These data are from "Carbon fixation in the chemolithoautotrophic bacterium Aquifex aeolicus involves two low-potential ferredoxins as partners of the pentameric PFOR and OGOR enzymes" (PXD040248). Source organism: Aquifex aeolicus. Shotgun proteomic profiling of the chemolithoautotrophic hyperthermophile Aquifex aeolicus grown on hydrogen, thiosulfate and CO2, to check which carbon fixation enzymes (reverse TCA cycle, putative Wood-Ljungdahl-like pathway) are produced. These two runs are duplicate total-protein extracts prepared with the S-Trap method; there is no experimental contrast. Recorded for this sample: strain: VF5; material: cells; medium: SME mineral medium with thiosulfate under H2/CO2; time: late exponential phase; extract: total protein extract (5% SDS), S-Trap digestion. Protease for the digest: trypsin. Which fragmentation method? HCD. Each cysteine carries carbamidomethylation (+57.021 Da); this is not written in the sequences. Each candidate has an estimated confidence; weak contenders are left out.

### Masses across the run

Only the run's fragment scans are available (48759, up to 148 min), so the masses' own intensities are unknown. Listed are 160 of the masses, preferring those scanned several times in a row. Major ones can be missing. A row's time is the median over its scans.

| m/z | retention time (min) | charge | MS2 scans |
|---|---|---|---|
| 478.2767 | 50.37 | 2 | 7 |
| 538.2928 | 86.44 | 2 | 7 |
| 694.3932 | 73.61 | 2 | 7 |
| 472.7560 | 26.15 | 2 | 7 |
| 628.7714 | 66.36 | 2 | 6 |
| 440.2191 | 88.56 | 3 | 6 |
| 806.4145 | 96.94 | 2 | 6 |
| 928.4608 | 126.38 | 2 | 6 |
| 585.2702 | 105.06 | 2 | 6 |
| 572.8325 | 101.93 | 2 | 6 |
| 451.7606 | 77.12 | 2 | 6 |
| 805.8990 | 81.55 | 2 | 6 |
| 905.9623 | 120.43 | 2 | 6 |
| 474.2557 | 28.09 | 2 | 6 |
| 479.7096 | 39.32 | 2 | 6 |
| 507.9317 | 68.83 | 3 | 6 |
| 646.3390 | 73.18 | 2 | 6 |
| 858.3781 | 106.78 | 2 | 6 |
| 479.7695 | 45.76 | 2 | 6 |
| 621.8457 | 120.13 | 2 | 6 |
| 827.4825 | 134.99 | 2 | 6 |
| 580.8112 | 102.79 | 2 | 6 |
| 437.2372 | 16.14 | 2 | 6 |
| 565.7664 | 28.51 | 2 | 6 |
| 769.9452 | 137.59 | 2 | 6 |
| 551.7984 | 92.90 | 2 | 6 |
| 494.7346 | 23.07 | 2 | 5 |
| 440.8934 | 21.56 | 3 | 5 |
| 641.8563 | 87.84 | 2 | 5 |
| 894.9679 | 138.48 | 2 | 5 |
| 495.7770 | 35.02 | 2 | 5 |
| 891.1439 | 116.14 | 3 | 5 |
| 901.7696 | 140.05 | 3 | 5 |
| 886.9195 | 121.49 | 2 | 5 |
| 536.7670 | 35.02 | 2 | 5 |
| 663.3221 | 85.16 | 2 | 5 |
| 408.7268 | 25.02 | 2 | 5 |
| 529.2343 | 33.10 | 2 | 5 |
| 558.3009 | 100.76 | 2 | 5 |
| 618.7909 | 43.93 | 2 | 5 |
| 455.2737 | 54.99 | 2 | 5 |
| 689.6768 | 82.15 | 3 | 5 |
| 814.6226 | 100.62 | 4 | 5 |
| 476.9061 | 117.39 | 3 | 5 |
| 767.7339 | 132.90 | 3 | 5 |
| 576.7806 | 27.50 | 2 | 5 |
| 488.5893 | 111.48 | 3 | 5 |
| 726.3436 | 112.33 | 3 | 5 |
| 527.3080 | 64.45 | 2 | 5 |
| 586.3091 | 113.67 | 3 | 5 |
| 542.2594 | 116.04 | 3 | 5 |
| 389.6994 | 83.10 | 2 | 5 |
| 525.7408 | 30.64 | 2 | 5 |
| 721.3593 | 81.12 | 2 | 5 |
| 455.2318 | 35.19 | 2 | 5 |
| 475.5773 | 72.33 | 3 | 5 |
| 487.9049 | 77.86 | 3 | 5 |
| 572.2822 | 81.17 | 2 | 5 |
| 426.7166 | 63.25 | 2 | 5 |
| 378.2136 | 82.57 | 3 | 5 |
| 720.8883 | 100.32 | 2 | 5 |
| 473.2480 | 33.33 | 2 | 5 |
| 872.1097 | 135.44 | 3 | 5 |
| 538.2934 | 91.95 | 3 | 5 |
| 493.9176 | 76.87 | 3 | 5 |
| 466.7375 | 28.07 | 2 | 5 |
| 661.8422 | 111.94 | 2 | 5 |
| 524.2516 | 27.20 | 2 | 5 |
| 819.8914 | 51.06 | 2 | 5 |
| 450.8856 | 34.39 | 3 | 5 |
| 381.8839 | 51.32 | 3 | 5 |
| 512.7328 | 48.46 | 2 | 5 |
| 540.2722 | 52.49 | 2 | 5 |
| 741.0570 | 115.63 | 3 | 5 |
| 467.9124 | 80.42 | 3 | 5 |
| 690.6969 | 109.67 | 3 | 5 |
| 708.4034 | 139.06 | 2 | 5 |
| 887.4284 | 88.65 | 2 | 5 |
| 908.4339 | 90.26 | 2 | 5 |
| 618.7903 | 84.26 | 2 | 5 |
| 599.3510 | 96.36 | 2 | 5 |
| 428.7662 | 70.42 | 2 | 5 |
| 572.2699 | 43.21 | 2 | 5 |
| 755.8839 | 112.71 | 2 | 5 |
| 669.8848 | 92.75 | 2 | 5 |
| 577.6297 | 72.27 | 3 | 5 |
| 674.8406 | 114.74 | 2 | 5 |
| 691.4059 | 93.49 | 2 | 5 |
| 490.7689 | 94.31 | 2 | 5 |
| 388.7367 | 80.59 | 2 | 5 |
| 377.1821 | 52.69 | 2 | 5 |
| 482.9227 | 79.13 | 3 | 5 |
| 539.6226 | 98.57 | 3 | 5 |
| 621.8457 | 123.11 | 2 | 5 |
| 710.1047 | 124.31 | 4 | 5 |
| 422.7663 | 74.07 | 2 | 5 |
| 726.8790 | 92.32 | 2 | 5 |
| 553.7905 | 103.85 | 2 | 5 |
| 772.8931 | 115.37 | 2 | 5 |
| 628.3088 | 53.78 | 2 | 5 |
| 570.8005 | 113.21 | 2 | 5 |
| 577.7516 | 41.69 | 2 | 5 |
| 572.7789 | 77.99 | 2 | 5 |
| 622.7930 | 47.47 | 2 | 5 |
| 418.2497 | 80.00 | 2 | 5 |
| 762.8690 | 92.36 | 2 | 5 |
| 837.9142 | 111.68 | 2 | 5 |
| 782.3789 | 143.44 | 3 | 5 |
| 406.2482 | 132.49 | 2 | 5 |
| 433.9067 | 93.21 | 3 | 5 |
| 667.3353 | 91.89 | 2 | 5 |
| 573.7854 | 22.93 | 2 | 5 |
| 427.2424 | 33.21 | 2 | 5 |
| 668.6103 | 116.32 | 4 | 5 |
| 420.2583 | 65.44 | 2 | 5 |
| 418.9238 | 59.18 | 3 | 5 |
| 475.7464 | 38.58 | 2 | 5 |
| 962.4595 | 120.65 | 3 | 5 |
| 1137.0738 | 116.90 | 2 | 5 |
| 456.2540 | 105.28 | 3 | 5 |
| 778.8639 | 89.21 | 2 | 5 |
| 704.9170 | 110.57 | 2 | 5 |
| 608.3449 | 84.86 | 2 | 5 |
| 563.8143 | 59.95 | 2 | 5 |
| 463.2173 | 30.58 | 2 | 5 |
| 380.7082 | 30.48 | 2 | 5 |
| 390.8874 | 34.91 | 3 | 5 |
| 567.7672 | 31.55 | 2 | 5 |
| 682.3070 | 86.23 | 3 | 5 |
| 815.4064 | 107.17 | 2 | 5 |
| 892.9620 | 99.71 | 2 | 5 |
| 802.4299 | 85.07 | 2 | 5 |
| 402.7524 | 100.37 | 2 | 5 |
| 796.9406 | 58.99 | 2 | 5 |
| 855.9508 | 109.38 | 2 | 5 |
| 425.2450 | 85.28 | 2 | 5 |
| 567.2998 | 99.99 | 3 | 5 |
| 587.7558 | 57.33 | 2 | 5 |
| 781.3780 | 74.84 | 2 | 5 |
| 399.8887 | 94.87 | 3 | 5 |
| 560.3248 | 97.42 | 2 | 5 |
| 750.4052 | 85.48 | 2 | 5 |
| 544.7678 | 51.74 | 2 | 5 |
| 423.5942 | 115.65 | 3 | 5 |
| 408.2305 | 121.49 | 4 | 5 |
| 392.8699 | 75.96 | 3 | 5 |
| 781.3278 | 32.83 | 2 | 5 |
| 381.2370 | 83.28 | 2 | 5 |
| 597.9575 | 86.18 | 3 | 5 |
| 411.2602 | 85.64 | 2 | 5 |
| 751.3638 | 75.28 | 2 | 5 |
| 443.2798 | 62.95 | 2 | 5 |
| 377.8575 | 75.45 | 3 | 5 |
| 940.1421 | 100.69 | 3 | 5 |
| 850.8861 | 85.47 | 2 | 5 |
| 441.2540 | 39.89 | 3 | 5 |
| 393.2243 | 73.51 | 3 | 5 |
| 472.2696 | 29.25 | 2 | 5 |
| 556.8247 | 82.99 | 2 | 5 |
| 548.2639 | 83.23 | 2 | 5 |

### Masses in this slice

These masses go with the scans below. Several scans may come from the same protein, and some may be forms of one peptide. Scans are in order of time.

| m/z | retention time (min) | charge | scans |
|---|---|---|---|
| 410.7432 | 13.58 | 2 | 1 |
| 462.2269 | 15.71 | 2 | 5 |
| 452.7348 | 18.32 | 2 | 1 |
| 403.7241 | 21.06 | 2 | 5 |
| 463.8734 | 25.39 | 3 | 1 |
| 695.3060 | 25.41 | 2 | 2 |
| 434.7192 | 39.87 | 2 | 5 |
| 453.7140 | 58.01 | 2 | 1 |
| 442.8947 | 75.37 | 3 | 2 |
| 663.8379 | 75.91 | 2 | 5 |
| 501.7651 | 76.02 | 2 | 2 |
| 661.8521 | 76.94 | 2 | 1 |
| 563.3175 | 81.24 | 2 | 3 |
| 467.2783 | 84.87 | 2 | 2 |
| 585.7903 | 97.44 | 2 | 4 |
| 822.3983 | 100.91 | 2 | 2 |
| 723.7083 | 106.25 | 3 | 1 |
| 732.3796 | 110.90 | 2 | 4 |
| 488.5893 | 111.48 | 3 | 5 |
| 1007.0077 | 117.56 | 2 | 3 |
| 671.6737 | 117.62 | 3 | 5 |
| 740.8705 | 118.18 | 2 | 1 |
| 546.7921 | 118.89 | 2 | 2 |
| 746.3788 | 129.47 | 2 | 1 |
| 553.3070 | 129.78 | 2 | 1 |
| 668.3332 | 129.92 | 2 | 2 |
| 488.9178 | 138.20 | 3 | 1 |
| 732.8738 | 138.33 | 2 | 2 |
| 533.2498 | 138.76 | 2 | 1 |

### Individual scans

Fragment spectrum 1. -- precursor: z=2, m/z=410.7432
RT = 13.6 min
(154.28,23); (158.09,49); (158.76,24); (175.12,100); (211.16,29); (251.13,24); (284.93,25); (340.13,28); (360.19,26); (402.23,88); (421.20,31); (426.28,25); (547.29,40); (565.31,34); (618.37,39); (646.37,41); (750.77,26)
Assignments: 158.09 (y1-NH3), 175.12 (y1), 402.23 (parent-NH3 2+), 547.29 (b5), 565.31 (y5), 618.37 (a6), 646.37 (b6)
Call: RVYAGVR
Match probability: 50%
Could also be: something else 50%
Source protein: Small ribosomal subunit protein uS8 (rpsH, O67566), if the peptide is right

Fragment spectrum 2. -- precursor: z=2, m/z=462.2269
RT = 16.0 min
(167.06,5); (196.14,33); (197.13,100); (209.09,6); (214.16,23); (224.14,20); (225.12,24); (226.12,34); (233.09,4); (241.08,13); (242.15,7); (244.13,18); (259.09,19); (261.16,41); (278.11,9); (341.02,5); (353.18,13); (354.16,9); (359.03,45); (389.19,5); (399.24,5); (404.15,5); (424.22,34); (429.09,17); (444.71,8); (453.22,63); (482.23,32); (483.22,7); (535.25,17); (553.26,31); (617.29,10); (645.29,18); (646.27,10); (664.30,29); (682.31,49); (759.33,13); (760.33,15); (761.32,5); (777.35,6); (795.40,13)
Assignments: 214.16 (a2), 224.14 (b2-H2O), 225.12 (b2-NH3), 241.08 (int EE-H2O), 242.15 (b2), 244.13 (y2-NH3), 259.09 (int EE), 261.16 (y2), 278.11 (int YN), 353.18 (b3-H2O), 354.16 (b3-NH3), 424.22 (y3), 453.22 (parent-H2O 2+), 482.23 (b4-H2O), 535.25 (y4-H2O), 553.26 (y4), 645.29 (b5-H2O), 646.27 (b5-NH3), 664.30 (y5-H2O), 682.31 (y5), 759.33 (b6-H2O), 795.40 (y6)
Call: QLEEYNK
Match probability: 99%
Source protein: Small ribosomal subunit protein uS8 (rpsH, O67566)

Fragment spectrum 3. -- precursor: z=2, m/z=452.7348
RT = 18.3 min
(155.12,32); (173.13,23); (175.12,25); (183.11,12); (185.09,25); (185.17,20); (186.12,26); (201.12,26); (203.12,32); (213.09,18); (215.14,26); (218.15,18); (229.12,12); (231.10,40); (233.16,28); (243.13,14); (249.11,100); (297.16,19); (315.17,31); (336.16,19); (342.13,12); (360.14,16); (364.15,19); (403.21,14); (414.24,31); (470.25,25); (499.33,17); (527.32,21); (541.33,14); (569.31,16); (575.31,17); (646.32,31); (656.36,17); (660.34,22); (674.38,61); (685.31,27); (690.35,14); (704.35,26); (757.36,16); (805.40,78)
Assignments: 186.12 (b2), 231.10 (y2-H2O), 249.11 (y2), 297.16 (b3-H2O), 315.17 (b3), 360.14 (y3-H2O), 414.24 (b4), 499.33 (a5), 527.32 (b5), 656.36 (b6)
Call: GKEVIETE
Match probability: 98%
Source protein: Large ribosomal subunit protein bL32 (rpmF, O67187)

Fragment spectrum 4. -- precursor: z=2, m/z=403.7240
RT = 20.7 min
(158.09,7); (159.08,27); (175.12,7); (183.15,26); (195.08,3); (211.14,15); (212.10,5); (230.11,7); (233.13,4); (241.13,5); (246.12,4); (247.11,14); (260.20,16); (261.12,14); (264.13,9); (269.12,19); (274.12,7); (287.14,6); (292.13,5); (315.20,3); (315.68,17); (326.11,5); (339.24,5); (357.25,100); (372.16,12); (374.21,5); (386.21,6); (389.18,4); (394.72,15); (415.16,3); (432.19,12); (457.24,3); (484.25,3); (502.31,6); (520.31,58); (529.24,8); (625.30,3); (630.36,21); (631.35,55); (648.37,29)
Assignments: 159.08 (b2), 183.15 (int PI-CO), 211.14 (int PI), 212.10 (int TQ-H2O), 230.11 (int TQ), 233.13 (int YP-CO), 260.20 (y2), 261.12 (int YP), 264.13 (int QY-CO), 269.12 (b3-H2O), 287.14 (b3), 292.13 (int QY), 339.24 (y3-H2O), 357.25 (y3), 374.21 (int YPI), 389.18 (int QYP), 394.72 (parent-H2O 2+), 432.19 (b4-H2O), 520.31 (y4), 529.24 (b5-H2O), 631.35 (y5-NH3), 648.37 (y5)
Call: GTQYPIK
Match probability: 99%
Source protein: Small ribosomal subunit protein uS8 (rpsH, O67566)

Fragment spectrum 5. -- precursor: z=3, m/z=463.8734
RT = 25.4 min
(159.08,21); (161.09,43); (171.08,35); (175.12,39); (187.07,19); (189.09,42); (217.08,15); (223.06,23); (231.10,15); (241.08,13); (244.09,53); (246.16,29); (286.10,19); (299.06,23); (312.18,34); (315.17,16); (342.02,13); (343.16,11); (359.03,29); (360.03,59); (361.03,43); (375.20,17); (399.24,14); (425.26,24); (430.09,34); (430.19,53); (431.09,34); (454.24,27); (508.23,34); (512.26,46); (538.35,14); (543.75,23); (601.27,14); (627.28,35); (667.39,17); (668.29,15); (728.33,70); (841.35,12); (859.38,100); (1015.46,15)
Assignments: 159.08 (int DA-CO), 161.09 (a2), 171.08 (b2-H2O), 175.12 (y1), 187.07 (int DA), 189.09 (b2), 217.08 (int TD), 244.09 (int DAG), 246.16 (y2), 286.10 (b3-H2O), 343.16 (int DAGV), 375.20 (y3), 430.19 (y7 2+), 508.23 (y9 2+), 512.26 (y4), 543.75 (y10 2+), 601.27 (y11 2+), 627.28 (y5), 728.33 (y6), 859.38 (y7), 1015.46 (y9)
Call: STDAGVMTDHEAR
Match probability: 99%
Source protein: Small ribosomal subunit protein uS8 (rpsH, O67566)

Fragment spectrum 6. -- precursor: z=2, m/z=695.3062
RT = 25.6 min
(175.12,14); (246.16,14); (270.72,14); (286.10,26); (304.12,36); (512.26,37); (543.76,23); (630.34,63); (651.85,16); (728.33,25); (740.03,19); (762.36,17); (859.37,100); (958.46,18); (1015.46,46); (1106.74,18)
The same neutral mass as scan 5, in a different charge state and at about the same time. Recurring here: that scan's y1, y2, y4, y6, y7, y9 and y10 2+.
Assignments: 175.12 (y1), 246.16 (y2), 286.10 (b3-H2O), 304.12 (b3), 512.26 (y4), 543.76 (y10 2+), 728.33 (y6), 859.37 (y7), 958.46 (y8), 1015.46 (y9)
Call: STDAGVMTDHEAR
Match probability: 99%
Source protein: Small ribosomal subunit protein uS8 (rpsH, O67566)

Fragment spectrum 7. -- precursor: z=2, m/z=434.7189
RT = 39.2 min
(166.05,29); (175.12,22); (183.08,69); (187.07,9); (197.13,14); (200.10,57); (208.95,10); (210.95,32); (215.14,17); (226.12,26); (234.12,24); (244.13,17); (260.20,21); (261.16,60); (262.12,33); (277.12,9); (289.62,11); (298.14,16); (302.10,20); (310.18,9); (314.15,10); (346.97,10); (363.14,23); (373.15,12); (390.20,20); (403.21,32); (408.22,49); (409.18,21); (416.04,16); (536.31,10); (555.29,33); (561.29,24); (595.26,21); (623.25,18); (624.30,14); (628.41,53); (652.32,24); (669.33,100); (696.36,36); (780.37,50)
Assignments: 183.08 (b2-NH3), 200.10 (b2), 234.12 (int NF-CO), 244.13 (y2-NH3), 261.16 (y2), 262.12 (int NF), 314.15 (b3), 408.22 (y3), 409.18 (int NFF), 555.29 (y4), 652.32 (y5-NH3), 669.33 (y5), 780.37 (y6-NH3)
Call: AQNFFNK
Match probability: 99%
Source protein: Large ribosomal subunit protein bL32 (rpmF, O67187)

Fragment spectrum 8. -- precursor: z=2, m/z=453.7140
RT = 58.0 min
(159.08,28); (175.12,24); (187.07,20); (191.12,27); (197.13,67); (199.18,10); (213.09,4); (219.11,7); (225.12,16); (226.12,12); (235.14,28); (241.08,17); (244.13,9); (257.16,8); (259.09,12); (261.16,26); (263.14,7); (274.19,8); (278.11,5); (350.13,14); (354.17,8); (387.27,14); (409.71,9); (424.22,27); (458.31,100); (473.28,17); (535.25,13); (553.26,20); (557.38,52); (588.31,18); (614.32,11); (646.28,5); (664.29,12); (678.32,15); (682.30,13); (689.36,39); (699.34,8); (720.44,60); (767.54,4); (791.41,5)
Against scan 2, the neutral mass is about 17.03 Da lighter. The peaks in common include scan 2's y2, y3, y4 and y5. Moved by the same mass: that scan's b2 to 225.12.
Assignments: 197.13 (a2), 225.12 (b2), 244.13 (y2-NH3), 261.16 (y2), 354.17 (b3), 424.22 (y3), 535.25 (y4-H2O), 553.26 (y4), 664.29 (y5-H2O), 682.30 (y5)
Call: [-17.0265]-QLEEYNK
Match probability: 99%
Source protein: Small ribosomal subunit protein uS8 (rpsH, O67566)
Looks chimeric with: GEYVAIVR (2+, m/z 453.76): 175.12 (y1), 187.07 (b2), 274.19 (y2), 350.13 (b3), 387.27 (y3), 458.31 (y4), 557.38 (y5), 720.44 (y6)

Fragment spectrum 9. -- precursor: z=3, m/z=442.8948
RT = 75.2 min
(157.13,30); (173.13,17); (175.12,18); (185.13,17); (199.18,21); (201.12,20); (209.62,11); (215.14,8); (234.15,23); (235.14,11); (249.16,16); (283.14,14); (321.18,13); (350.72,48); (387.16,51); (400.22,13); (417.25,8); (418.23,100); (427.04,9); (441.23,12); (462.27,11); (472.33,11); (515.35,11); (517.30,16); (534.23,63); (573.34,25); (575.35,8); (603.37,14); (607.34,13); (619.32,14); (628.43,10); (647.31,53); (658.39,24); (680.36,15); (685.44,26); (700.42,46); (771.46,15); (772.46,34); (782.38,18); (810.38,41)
Assignments: 209.62 (y4 2+), 234.15 (y2), 321.18 (y3), 387.16 (b3), 400.22 (y4-H2O), 418.23 (y4), 517.30 (y5), 534.23 (b4), 619.32 (a5), 647.31 (b5), 680.36 (y6), 782.38 (a6), 810.38 (b6)
Call: RDDFLYVPSSK
Match probability: 99%
Source protein: Small ribosomal subunit protein uS8 (rpsH, O67566)

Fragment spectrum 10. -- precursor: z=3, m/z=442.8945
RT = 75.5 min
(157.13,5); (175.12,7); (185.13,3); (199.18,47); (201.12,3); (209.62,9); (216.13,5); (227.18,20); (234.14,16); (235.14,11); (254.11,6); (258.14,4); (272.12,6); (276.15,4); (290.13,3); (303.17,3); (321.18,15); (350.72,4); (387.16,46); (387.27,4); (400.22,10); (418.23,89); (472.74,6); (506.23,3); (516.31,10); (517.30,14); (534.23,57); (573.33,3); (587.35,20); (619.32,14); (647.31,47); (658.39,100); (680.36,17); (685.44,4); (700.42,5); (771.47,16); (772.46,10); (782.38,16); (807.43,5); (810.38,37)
The same precursor as scan 9 and at about the same time. Recurring here: that scan's b5, b6, y2, y3, y4, y4 2+, y5 and y6.
Assignments: 209.62 (y4 2+), 216.13 (y2-H2O), 234.14 (y2), 254.11 (int PSS-H2O), 272.12 (int PSS), 303.17 (y3-H2O), 321.18 (y3), 387.16 (b3), 400.22 (y4-H2O), 418.23 (y4), 506.23 (a4), 517.30 (y5), 534.23 (b4), 619.32 (a5), 647.31 (b5), 680.36 (y6), 782.38 (a6), 810.38 (b6)
Call: RDDFLYVPSSK
Match probability: 99%
Source protein: Small ribosomal subunit protein uS8 (rpsH, O67566)

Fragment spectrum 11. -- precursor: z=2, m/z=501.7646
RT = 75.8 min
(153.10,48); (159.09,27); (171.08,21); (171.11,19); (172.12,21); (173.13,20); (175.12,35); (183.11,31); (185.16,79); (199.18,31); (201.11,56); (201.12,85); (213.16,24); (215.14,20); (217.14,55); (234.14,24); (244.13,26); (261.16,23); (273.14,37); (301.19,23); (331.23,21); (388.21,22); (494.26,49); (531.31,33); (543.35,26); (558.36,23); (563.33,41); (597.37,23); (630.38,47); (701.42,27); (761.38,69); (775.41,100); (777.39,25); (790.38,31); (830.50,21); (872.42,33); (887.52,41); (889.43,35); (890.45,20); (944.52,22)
Assignments: 159.09 (immonium W), 331.23 (y3), 761.38 (y6), 872.42 (y7-NH3), 889.43 (y7)
Call: IQDWEALK
Match probability: 60%
Could also be: something else 40%
Source protein: Small ribosomal subunit protein uS8 (rpsH, O67566), if the peptide is right

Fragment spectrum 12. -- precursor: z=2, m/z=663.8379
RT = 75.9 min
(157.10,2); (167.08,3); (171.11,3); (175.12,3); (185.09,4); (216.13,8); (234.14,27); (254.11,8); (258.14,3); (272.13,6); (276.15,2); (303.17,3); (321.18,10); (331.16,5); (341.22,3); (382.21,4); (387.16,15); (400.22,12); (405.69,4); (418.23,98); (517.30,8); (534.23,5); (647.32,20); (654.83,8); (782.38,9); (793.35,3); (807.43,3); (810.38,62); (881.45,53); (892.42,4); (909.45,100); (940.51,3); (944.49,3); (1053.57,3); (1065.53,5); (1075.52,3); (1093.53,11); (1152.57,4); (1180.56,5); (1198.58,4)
Same neutral mass as scan 10, in a different charge state and at about the same time. Recurring here: scan 10's b3, b4, b5, b6, y2, y3, y4 and y5.
Assignments: 157.10 (int PS-CO), 167.08 (int PS-H2O), 185.09 (int PS), 216.13 (y2-H2O), 234.14 (y2), 254.11 (int PSS-H2O), 272.13 (int PSS), 303.17 (y3-H2O), 321.18 (y3), 387.16 (b3), 400.22 (y4-H2O), 405.69 (b6 2+), 418.23 (y4), 517.30 (y5), 534.23 (b4), 647.32 (b5), 654.83 (parent-H2O 2+), 782.38 (a6), 793.35 (b6-NH3), 810.38 (b6), 881.45 (a7), 892.42 (b7-NH3), 909.45 (b7), 940.51 (y8), 1065.53 (a9), 1075.52 (b9-H2O), 1093.53 (b9), 1152.57 (a10), 1180.56 (b10)
Call: RDDFLYVPSSK
Match probability: 99%
Source protein: Small ribosomal subunit protein uS8 (rpsH, O67566)

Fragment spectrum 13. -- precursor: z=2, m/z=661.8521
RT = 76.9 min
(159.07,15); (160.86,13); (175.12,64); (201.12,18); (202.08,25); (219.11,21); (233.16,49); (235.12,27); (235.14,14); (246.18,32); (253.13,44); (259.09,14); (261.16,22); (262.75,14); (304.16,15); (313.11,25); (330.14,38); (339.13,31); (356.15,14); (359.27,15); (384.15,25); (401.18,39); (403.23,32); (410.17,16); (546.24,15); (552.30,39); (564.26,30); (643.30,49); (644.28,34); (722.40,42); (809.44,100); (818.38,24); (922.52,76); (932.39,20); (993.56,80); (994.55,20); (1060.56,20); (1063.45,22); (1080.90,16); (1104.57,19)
Assignments: none made
Call: unassigned

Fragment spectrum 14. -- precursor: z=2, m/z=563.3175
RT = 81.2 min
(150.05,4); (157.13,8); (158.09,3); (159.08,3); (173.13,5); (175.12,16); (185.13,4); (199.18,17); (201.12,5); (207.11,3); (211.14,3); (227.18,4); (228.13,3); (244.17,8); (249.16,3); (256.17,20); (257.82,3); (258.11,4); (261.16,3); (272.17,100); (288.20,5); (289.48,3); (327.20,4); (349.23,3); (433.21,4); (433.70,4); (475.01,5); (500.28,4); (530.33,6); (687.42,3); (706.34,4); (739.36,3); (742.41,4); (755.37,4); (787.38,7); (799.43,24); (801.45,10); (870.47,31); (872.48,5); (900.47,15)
Assignments: none made
Call: no confident match

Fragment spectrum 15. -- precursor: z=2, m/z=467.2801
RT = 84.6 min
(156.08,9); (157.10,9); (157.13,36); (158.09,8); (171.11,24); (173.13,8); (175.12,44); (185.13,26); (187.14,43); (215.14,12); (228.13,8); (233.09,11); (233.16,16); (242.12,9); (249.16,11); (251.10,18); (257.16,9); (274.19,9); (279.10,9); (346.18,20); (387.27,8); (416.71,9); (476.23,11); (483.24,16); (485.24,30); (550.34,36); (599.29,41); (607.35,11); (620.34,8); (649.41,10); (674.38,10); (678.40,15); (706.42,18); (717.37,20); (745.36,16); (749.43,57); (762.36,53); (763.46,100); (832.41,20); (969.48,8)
Assignments: 158.09 (y1-NH3), 171.11 (b2), 175.12 (y1), 228.13 (b3), 257.16 (y2-NH3), 274.19 (y2), 387.27 (y3), 550.34 (y4), 649.41 (y5), 706.42 (y6), 763.46 (y7)
Call: GLGGVYLVR
Match probability: 99%
Source protein: Helicase SMUBP-2/HCS1 1B domain-containing protein (aq_791, O66980)

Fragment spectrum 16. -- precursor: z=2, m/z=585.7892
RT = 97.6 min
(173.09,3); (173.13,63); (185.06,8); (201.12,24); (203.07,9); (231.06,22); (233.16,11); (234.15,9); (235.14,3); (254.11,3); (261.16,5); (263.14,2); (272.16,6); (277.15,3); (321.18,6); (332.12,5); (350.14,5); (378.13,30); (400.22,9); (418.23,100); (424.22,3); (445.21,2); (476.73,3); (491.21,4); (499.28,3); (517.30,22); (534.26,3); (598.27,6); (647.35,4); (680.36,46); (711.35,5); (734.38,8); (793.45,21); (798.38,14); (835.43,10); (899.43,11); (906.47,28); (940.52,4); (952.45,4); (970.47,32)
Compared with scan 12, the neutral mass is about 156.10 Da lighter. The peaks in common include that scan's y2, y3, y4, y5 and y8. Shifted by that mass: that scan's b3 to 231.06 (b2 here), b4 to 378.13 (b3 here), b5 to 491.21 (b4 here).
Assignments: 203.07 (a2), 231.06 (b2), 233.16 (int FL-CO), 234.15 (y2), 235.14 (int YV-CO), 261.16 (int FL), 263.14 (int YV), 277.15 (int LY), 321.18 (y3), 350.14 (a3), 378.13 (b3), 400.22 (y4-H2O), 418.23 (y4), 424.22 (int FLY), 491.21 (b4), 499.28 (y5-H2O), 517.30 (y5), 680.36 (y6), 793.45 (y7), 940.52 (y8)
Call: DDFLYVPSSK
Match probability: 99%
Source protein: Small ribosomal subunit protein uS8 (rpsH, O67566)
Looks chimeric with: TVATSIEM[+15.9949]FR (2+, m/z 585.79): 201.12 (b2), 272.16 (b3), 598.27 (y4), 711.35 (y5), 798.38 (y6), 899.43 (y7), 970.47 (y8)

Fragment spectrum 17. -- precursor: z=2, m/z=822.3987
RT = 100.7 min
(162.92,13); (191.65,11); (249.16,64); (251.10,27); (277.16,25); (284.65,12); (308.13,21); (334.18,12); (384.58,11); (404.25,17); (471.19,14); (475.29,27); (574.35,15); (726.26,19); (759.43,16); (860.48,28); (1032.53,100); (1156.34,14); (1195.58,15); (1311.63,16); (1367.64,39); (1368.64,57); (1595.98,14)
Assignments: none made
Call: no confident match

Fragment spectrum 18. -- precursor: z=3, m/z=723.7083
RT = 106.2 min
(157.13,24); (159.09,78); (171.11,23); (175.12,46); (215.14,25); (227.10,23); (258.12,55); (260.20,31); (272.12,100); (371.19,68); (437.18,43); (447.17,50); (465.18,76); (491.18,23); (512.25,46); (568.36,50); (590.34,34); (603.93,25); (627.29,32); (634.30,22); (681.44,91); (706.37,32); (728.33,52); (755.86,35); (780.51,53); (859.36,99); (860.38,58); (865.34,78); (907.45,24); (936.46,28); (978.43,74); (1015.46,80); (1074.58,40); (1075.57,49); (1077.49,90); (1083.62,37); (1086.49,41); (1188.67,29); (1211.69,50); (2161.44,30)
Compared with scan 5, the neutral mass is about 779.50 Da heavier. The peaks in common include that scan's y1, y4, y5, y6, y7 and y9.
Assignments: 175.12 (y1), 512.25 (y4), 568.36 (b6), 627.29 (y5), 681.44 (b7), 728.33 (y6), 780.51 (b8), 859.36 (y7), 1015.46 (y9), 1083.62 (b11), 1086.49 (y10), 1211.69 (b13)
Call: RGLGIAIVSTDAGVMTDHEAR
Match probability: 99%
Source protein: Small ribosomal subunit protein uS8 (rpsH, O67566)

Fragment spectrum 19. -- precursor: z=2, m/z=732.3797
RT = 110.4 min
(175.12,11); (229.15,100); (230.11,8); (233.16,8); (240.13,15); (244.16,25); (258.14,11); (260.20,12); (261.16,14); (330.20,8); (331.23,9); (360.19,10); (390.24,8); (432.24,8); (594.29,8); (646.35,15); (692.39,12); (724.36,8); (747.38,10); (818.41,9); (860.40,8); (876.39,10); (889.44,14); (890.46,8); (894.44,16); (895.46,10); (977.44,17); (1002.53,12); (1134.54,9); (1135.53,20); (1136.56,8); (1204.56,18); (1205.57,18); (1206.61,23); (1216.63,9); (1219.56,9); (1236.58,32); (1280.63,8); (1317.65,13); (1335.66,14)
Assignments: 240.13 (b2-H2O), 258.14 (b2), 260.20 (y2), 331.23 (y3), 646.35 (y5), 818.41 (b7), 889.44 (y7), 1002.53 (y8), 1204.56 (b10), 1206.61 (y10), 1317.65 (b11), 1335.66 (y11)
Call: KEGFIQDWEALK
Match probability: 99%
Source protein: Small ribosomal subunit protein uS8 (rpsH, O67566)

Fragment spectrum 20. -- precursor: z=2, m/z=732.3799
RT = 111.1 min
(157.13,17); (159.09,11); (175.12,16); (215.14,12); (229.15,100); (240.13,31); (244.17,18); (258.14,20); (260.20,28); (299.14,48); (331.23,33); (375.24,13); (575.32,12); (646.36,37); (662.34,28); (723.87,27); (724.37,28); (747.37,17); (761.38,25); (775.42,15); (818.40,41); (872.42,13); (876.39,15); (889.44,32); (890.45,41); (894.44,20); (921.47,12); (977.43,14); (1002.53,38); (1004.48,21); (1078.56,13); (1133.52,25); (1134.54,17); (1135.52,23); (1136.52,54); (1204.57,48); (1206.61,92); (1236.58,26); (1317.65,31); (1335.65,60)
Same precursor as scan 19. The peaks in common include scan 19's b11, y2, y3, y5, y7, y8, y10 and y11.
Assignments: 159.09 (immonium W), 240.13 (b2-H2O), 258.14 (b2), 260.20 (y2), 331.23 (y3), 575.32 (b5), 646.36 (y5), 723.87 (parent-NH3 2+), 724.37 (parent-NH3 2+ isotope), 761.38 (y6), 818.40 (b7), 872.42 (y7-NH3), 889.44 (y7), 1002.53 (y8), 1004.48 (b8), 1133.52 (b9), 1204.57 (b10), 1206.61 (y10), 1317.65 (b11), 1335.65 (y11)
Call: KEGFIQDWEALK
Match probability: 99%
Source protein: Small ribosomal subunit protein uS8 (rpsH, O67566)

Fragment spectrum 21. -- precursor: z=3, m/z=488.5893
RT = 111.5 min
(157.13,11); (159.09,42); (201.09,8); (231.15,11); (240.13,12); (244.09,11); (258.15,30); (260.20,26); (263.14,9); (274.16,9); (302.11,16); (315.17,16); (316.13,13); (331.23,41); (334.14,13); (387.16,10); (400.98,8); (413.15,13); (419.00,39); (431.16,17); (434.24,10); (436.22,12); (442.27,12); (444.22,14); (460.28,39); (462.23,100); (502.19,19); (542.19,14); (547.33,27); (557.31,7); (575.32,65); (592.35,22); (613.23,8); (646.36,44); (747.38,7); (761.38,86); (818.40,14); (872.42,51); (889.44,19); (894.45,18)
The same neutral mass as scan 20, at another charge and at about the same time. Shared peaks include that scan's b2, b5, b7, y2, y3, y5, y6 and y7.
Assignments: 159.09 (immonium W), 201.09 (int EA), 240.13 (b2-H2O), 244.09 (int QD), 258.15 (b2), 260.20 (y2), 302.11 (int DW), 315.17 (b3), 316.13 (int WE), 331.23 (y3), 334.14 (int EGF), 387.16 (int WEA), 413.15 (int DWE-H2O), 431.16 (int DWE), 434.24 (a4), 436.22 (y7-H2O 2+), 442.27 (y4-H2O), 444.22 (b4-H2O), 460.28 (y4), 462.23 (b4), 502.19 (int DWEA), 547.33 (a5), 557.31 (b5-H2O), 575.32 (b5), 646.36 (y5), 761.38 (y6), 818.40 (b7), 872.42 (y7-NH3), 889.44 (y7)
Call: KEGFIQDWEALK
Match probability: 99%
Source protein: Small ribosomal subunit protein uS8 (rpsH, O67566)

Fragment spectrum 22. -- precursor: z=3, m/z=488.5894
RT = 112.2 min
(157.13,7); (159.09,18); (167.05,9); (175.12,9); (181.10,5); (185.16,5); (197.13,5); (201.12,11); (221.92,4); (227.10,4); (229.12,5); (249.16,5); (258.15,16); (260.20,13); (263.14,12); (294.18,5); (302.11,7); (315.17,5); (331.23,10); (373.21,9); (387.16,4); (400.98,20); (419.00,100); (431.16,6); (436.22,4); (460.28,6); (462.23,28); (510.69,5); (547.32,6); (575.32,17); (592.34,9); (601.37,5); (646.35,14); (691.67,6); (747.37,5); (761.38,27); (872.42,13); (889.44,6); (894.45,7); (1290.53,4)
The same precursor as scan 21. Recurring here: scan 21's b4, b5, y2, y3, y4, y5, y6 and y7.
Assignments: 159.09 (immonium W), 258.15 (b2), 260.20 (y2), 315.17 (b3), 331.23 (y3), 387.16 (int WEA), 431.16 (int DWE), 436.22 (y7-H2O 2+), 460.28 (y4), 462.23 (b4), 547.32 (a5), 575.32 (b5), 646.35 (y5), 761.38 (y6), 872.42 (y7-NH3), 889.44 (y7)
Call: KEGFIQDWEALK
Match probability: 99%
Source protein: Small ribosomal subunit protein uS8 (rpsH, O67566)

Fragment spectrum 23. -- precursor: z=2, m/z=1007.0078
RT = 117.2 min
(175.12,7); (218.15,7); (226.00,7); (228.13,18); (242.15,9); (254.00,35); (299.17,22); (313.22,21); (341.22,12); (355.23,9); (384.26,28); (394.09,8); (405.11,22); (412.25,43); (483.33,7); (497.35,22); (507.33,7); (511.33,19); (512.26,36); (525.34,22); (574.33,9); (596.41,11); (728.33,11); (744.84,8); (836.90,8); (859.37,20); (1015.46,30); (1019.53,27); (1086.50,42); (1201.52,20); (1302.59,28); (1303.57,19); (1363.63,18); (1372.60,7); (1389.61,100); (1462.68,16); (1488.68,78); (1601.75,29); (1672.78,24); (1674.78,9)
Compared with scan 18, the neutral mass is about 156.10 Da lighter. Shared peaks include that scan's y1, y4, y6, y7, y9 and y10. Shifted by that mass: that scan's b6 to 412.25 (b5 here), b7 to 525.34 (b6 here).
Assignments: 175.12 (y1), 228.13 (b3), 242.15 (int GIA), 313.22 (a4), 341.22 (b4), 355.23 (int LGIA), 384.26 (a5), 412.25 (b5), 497.35 (a6), 507.33 (b6-H2O), 512.26 (y4), 525.34 (b6), 728.33 (y6), 744.84 (y14 2+), 836.90 (y16 2+), 859.37 (y7), 1015.46 (y9), 1086.50 (y10), 1201.52 (y11), 1302.59 (y12), 1372.60 (y13-NH3), 1389.61 (y13), 1488.68 (y14), 1601.75 (y15), 1672.78 (y16)
Call: GLGIAIVSTDAGVMTDHEAR
Match probability: 99%
Source protein: Small ribosomal subunit protein uS8 (rpsH, O67566)

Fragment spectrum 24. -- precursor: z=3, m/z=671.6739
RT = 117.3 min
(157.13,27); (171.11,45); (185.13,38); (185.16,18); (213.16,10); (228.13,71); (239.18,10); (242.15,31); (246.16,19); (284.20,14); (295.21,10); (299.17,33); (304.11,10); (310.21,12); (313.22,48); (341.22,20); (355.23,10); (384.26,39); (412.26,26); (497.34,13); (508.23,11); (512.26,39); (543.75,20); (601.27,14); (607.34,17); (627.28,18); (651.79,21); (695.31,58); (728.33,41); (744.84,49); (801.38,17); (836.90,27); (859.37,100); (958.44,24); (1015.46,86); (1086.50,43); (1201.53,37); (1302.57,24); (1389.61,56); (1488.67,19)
Same neutral mass as scan 23, at another charge and at about the same time. Shared peaks include that scan's y9, y10, y11, y12, y13, y14, y14 2+ and y16 2+.
Assignments: 157.13 (int IA-CO), 171.11 (b2), 185.13 (int IA), 185.16 (int IV-CO), 213.16 (int IV), 228.13 (b3), 242.15 (int GIA), 246.16 (y2), 284.20 (int LGI), 304.11 (int STD), 313.22 (a4), 341.22 (b4), 355.23 (int LGIA), 384.26 (a5), 412.26 (b5), 508.23 (y9 2+), 512.26 (y4), 543.75 (y10 2+), 601.27 (y11 2+), 627.28 (y5), 651.79 (y12 2+), 695.31 (y13 2+), 728.33 (y6), 744.84 (y14 2+), 801.38 (y15 2+), 836.90 (y16 2+), 859.37 (y7), 958.44 (y8), 1015.46 (y9), 1086.50 (y10), 1201.53 (y11), 1302.57 (y12), 1389.61 (y13), 1488.67 (y14)
Call: GLGIAIVSTDAGVMTDHEAR
Match probability: 99%
Source protein: Small ribosomal subunit protein uS8 (rpsH, O67566)

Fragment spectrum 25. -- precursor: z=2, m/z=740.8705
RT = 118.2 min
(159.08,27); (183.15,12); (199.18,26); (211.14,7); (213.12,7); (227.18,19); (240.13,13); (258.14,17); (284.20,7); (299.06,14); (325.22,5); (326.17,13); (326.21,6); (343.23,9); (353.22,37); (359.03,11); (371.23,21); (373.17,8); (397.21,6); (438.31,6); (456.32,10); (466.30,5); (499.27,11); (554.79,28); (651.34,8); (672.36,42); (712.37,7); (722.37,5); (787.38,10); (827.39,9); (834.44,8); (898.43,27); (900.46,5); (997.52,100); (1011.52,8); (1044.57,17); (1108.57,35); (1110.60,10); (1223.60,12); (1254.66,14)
Assignments: 159.08 (b2), 240.13 (b3-H2O), 258.14 (b3), 326.17 (int DPI), 373.17 (b4), 397.21 (int DPIA), 554.79 (y10 2+), 712.37 (y6), 827.39 (y7), 834.44 (y8-CH4SO), 898.43 (y8), 1011.52 (y9), 1044.57 (y10-CH4SO), 1108.57 (y10), 1223.60 (y11)
Call: SAVDPIADM[+15.9949]FSAIK
Match probability: 99%
Source protein: Small ribosomal subunit protein uS8 (rpsH, O67566)
Looks chimeric with: ILGSIPIDPEVAEK (2+, m/z 740.92): 227.18 (b2), 284.20 (b3), 371.23 (b4), 672.36 (y6), 787.38 (y7), 997.52 (y9), 1110.60 (y10), 1254.66 (y12)

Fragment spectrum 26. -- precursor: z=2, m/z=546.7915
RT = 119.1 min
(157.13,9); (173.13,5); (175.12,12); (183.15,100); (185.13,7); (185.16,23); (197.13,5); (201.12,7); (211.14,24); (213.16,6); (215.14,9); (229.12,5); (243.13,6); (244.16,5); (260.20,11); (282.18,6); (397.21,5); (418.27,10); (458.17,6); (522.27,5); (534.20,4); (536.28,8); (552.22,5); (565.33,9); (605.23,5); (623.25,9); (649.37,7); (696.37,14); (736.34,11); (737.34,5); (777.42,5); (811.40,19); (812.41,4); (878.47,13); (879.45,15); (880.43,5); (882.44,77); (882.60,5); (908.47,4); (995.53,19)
Assignments: 157.13 (int IA-CO), 183.15 (a2), 185.13 (int IA), 211.14 (b2), 260.20 (y2), 282.18 (b3), 397.21 (b4), 418.27 (y4), 565.33 (y5), 696.37 (y6), 811.40 (y7), 882.44 (y8), 995.53 (y9)
Call: PIADMFSAIK
Match probability: 99%
Source protein: Small ribosomal subunit protein uS8 (rpsH, O67566)

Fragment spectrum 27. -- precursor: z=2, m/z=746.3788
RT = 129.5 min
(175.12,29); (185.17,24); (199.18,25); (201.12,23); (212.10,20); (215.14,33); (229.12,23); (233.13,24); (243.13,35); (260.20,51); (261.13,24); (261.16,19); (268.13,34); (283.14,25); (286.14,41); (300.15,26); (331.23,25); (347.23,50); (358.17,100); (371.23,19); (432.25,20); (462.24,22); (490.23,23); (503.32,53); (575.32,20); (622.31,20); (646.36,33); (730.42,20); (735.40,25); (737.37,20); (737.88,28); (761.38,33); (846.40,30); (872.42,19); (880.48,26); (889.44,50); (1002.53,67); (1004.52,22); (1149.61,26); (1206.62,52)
Against scan 22, the neutral mass is about 28.00 Da heavier. The peaks in common include scan 22's y2, y3, y5, y6 and y7. Moved by the same mass: scan 22's b2 to 286.14, b4 to 490.23.
Assignments: 260.20 (y2), 261.16 (int FI), 268.13 (b2-H2O), 286.14 (b2), 331.23 (y3), 462.24 (a4), 490.23 (b4), 646.36 (y5), 737.37 (parent-H2O 2+), 737.88 (parent-NH3 2+), 761.38 (y6), 846.40 (b7), 872.42 (y7-NH3), 889.44 (y7), 1002.53 (y8), 1149.61 (y9), 1206.62 (y10)
Call: [+27.9949]-KEGFIQDWEALK
Match probability: 90%
Source protein: Small ribosomal subunit protein uS8 (rpsH, O67566)

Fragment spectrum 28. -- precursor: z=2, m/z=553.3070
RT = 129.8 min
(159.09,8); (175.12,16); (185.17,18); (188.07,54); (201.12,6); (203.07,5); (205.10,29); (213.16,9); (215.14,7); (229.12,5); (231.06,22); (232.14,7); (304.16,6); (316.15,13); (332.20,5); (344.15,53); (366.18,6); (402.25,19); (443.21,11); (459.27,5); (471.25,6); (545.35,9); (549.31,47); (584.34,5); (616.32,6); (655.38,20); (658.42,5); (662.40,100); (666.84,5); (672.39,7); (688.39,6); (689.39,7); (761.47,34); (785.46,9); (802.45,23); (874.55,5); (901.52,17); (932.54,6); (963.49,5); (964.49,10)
Assignments: 159.09 (immonium W), 205.10 (y1), 304.16 (y2), 471.25 (b5), 584.34 (b6), 655.38 (b7), 802.45 (b8), 901.52 (b9)
Call: KGGEVIAFVW
Match probability: 99%
Source protein: Small ribosomal subunit protein uS8 (rpsH, O67566)

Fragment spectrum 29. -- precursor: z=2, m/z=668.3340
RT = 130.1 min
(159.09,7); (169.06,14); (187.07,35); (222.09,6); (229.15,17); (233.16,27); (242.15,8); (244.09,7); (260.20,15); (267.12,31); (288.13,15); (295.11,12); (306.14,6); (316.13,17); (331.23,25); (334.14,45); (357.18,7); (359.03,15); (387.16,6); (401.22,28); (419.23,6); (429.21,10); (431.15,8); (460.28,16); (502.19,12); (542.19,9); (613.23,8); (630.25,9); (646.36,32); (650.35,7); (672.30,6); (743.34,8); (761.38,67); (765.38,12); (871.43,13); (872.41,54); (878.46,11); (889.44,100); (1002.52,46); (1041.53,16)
Against scan 19, this peptide measures about 128.09 Da lighter. The peaks in common include scan 19's y2, y3, y5, y7 and y8.
Assignments: 159.09 (immonium W), 169.06 (b2-H2O), 187.07 (b2), 242.15 (int IQ), 244.09 (int QD), 260.20 (y2), 306.14 (a3), 316.13 (b3-H2O), 331.23 (y3), 334.14 (b3), 357.18 (int IQD), 387.16 (int WEA), 429.21 (b4-H2O), 431.15 (int DWE), 460.28 (y4), 502.19 (int DWEA), 646.36 (y5), 672.30 (b6-H2O), 761.38 (y6), 871.43 (y7-H2O), 872.41 (y7-NH3), 889.44 (y7), 1002.52 (y8)
Call: EGFIQDWEALK
Match probability: 99%
Source protein: Small ribosomal subunit protein uS8 (rpsH, O67566)

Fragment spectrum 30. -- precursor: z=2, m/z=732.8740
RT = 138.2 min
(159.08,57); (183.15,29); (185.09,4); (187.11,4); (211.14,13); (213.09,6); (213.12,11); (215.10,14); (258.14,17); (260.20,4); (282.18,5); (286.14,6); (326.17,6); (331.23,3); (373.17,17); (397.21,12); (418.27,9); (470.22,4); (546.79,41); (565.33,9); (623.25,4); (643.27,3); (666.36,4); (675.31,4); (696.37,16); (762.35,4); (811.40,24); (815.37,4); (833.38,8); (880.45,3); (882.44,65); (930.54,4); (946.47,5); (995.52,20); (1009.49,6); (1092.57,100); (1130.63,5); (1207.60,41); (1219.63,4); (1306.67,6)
Against scan 25, the neutral mass is about 15.99 Da lighter. Recurring here: that scan's b2, b3 and b4. Shifted by that mass: that scan's y6 to 696.37, y7 to 811.40, y8 to 882.44, y9 to 995.52, y10 to 1092.57.
Assignments: 159.08 (b2), 183.15 (int PI-CO), 185.09 (int DP-CO), 187.11 (int VD-CO), 211.14 (int PI), 213.09 (int DP), 215.10 (int VD), 258.14 (b3), 260.20 (y2), 282.18 (int PIA), 286.14 (int AVD), 326.17 (int DPI), 331.23 (y3), 373.17 (b4), 397.21 (int DPIA), 418.27 (y4), 470.22 (b5), 546.79 (y10 2+), 565.33 (y5), 675.31 (int PIADMF), 696.37 (y6), 811.40 (y7), 882.44 (y8), 995.52 (y9), 1092.57 (y10), 1207.60 (y11), 1306.67 (y12)
Call: SAVDPIADMFSAIK
Match probability: 99%
Source protein: Small ribosomal subunit protein uS8 (rpsH, O67566)

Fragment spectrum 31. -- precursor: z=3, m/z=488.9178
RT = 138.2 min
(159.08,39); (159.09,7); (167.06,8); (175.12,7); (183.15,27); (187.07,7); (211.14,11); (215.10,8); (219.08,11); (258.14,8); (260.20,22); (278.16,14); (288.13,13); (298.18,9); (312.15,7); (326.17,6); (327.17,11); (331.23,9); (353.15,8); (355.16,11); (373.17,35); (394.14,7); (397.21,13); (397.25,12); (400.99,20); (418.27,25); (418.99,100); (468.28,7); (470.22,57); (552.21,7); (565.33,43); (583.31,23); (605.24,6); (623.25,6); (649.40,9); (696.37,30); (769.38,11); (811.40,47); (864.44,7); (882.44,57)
The same neutral mass as scan 30, at another charge and at about the same time. Recurring here: scan 30's b5, y2, y3, y4, y5, y6, y7 and y8.
Assignments: 159.08 (b2), 183.15 (int PI-CO), 187.07 (int AD), 211.14 (int PI), 215.10 (int VD), 258.14 (b3), 260.20 (y2), 312.15 (int VDP), 326.17 (int DPI), 331.23 (y3), 355.16 (b4-H2O), 373.17 (b4), 397.21 (int DPIA), 418.27 (y4), 470.22 (b5), 565.33 (y5), 583.31 (b6), 696.37 (y6), 769.38 (b8), 811.40 (y7), 864.44 (y8-H2O), 882.44 (y8)
Call: SAVDPIADMFSAIK
Match probability: 99%
Source protein: Small ribosomal subunit protein uS8 (rpsH, O67566)

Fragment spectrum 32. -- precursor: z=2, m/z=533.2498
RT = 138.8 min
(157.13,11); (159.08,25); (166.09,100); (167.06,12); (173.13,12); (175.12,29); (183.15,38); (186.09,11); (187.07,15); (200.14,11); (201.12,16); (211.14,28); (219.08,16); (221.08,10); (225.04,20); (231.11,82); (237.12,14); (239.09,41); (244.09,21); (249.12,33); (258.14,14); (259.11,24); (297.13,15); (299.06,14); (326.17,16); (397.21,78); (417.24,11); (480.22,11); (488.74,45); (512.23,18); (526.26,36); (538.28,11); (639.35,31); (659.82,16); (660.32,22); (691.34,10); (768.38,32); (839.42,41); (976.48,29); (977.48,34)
Compared with scan 31, this peptide measures about 399.25 Da lighter. Recurring here: that scan's b2 and b3. Shifted by that mass: that scan's y5 to 166.09 (y1 here), y6 to 297.13 (y2 here).
Assignments: 159.08 (b2), 166.09 (y1), 258.14 (b3), 297.13 (y2)
Call: SAVDPIADMF
Match probability: 55%
Could also be: something else 45%
Source protein: Small ribosomal subunit protein uS8 (rpsH, O67566), if the peptide is right

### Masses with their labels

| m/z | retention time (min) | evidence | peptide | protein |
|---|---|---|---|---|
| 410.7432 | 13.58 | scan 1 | RVYAGVR (uncertain) | rpsH, if the peptide is right |
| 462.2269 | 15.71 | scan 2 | QLEEYNK | rpsH |
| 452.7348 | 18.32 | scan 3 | GKEVIETE | rpmF |
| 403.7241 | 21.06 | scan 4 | GTQYPIK | rpsH |
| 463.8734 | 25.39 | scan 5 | STDAGVMTDHEAR | rpsH |
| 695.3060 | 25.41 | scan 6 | STDAGVMTDHEAR | rpsH |
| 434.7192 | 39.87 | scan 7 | AQNFFNK | rpmF |
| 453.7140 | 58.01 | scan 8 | [-17.0265]-QLEEYNK | rpsH |
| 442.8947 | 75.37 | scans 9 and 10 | RDDFLYVPSSK | rpsH |
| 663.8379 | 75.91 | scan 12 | RDDFLYVPSSK | rpsH |
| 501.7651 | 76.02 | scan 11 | IQDWEALK (uncertain) | rpsH, if the peptide is right |
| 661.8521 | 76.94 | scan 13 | unassigned | - |
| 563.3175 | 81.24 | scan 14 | unassigned | - |
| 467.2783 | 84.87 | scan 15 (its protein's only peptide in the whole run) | GLGGVYLVR | Helicase SMUBP-2/HCS1 1B domain-containing protein (O66980) (rests on one peptide) |
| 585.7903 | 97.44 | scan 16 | DDFLYVPSSK | rpsH |
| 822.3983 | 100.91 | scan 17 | unassigned | - |
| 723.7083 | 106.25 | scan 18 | RGLGIAIVSTDAGVMTDHEAR | rpsH |
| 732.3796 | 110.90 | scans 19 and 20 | KEGFIQDWEALK | rpsH |
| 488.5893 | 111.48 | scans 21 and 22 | KEGFIQDWEALK | rpsH |
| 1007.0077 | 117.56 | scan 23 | GLGIAIVSTDAGVMTDHEAR | rpsH |
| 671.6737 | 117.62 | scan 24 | GLGIAIVSTDAGVMTDHEAR | rpsH |
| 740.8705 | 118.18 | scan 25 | SAVDPIADM[+15.9949]FSAIK | rpsH |
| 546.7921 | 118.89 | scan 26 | PIADMFSAIK | rpsH |
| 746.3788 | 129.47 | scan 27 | [+27.9949]-KEGFIQDWEALK | rpsH |
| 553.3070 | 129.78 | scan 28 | KGGEVIAFVW | rpsH |
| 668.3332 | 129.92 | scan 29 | EGFIQDWEALK | rpsH |
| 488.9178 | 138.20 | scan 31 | SAVDPIADMFSAIK | rpsH |
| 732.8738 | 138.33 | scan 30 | SAVDPIADMFSAIK | rpsH |
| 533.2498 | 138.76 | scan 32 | SAVDPIADMF (uncertain) | rpsH, if the peptide is right |

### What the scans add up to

- Scans 2, 4, 5, 6, 8, 9, 10, 12, 16, 18, 19, 20, 21, 22, 23, 24, 25, 26, 27, 28, 29, 30 and 31: 12 peptides of Small ribosomal subunit protein uS8 (rpsH, O67566). These scans cover residues 2-15, 21-31, 42-53, 82-95, 135-155 and 159-168 of its 168 residues. Scans 1, 11 and 32 may belong here too.
- Scans 3 and 7: 2 peptides of Large ribosomal subunit protein bL32 (rpmF, O67187). These scans cover residues 18-24 and 56-63 of its 63 residues.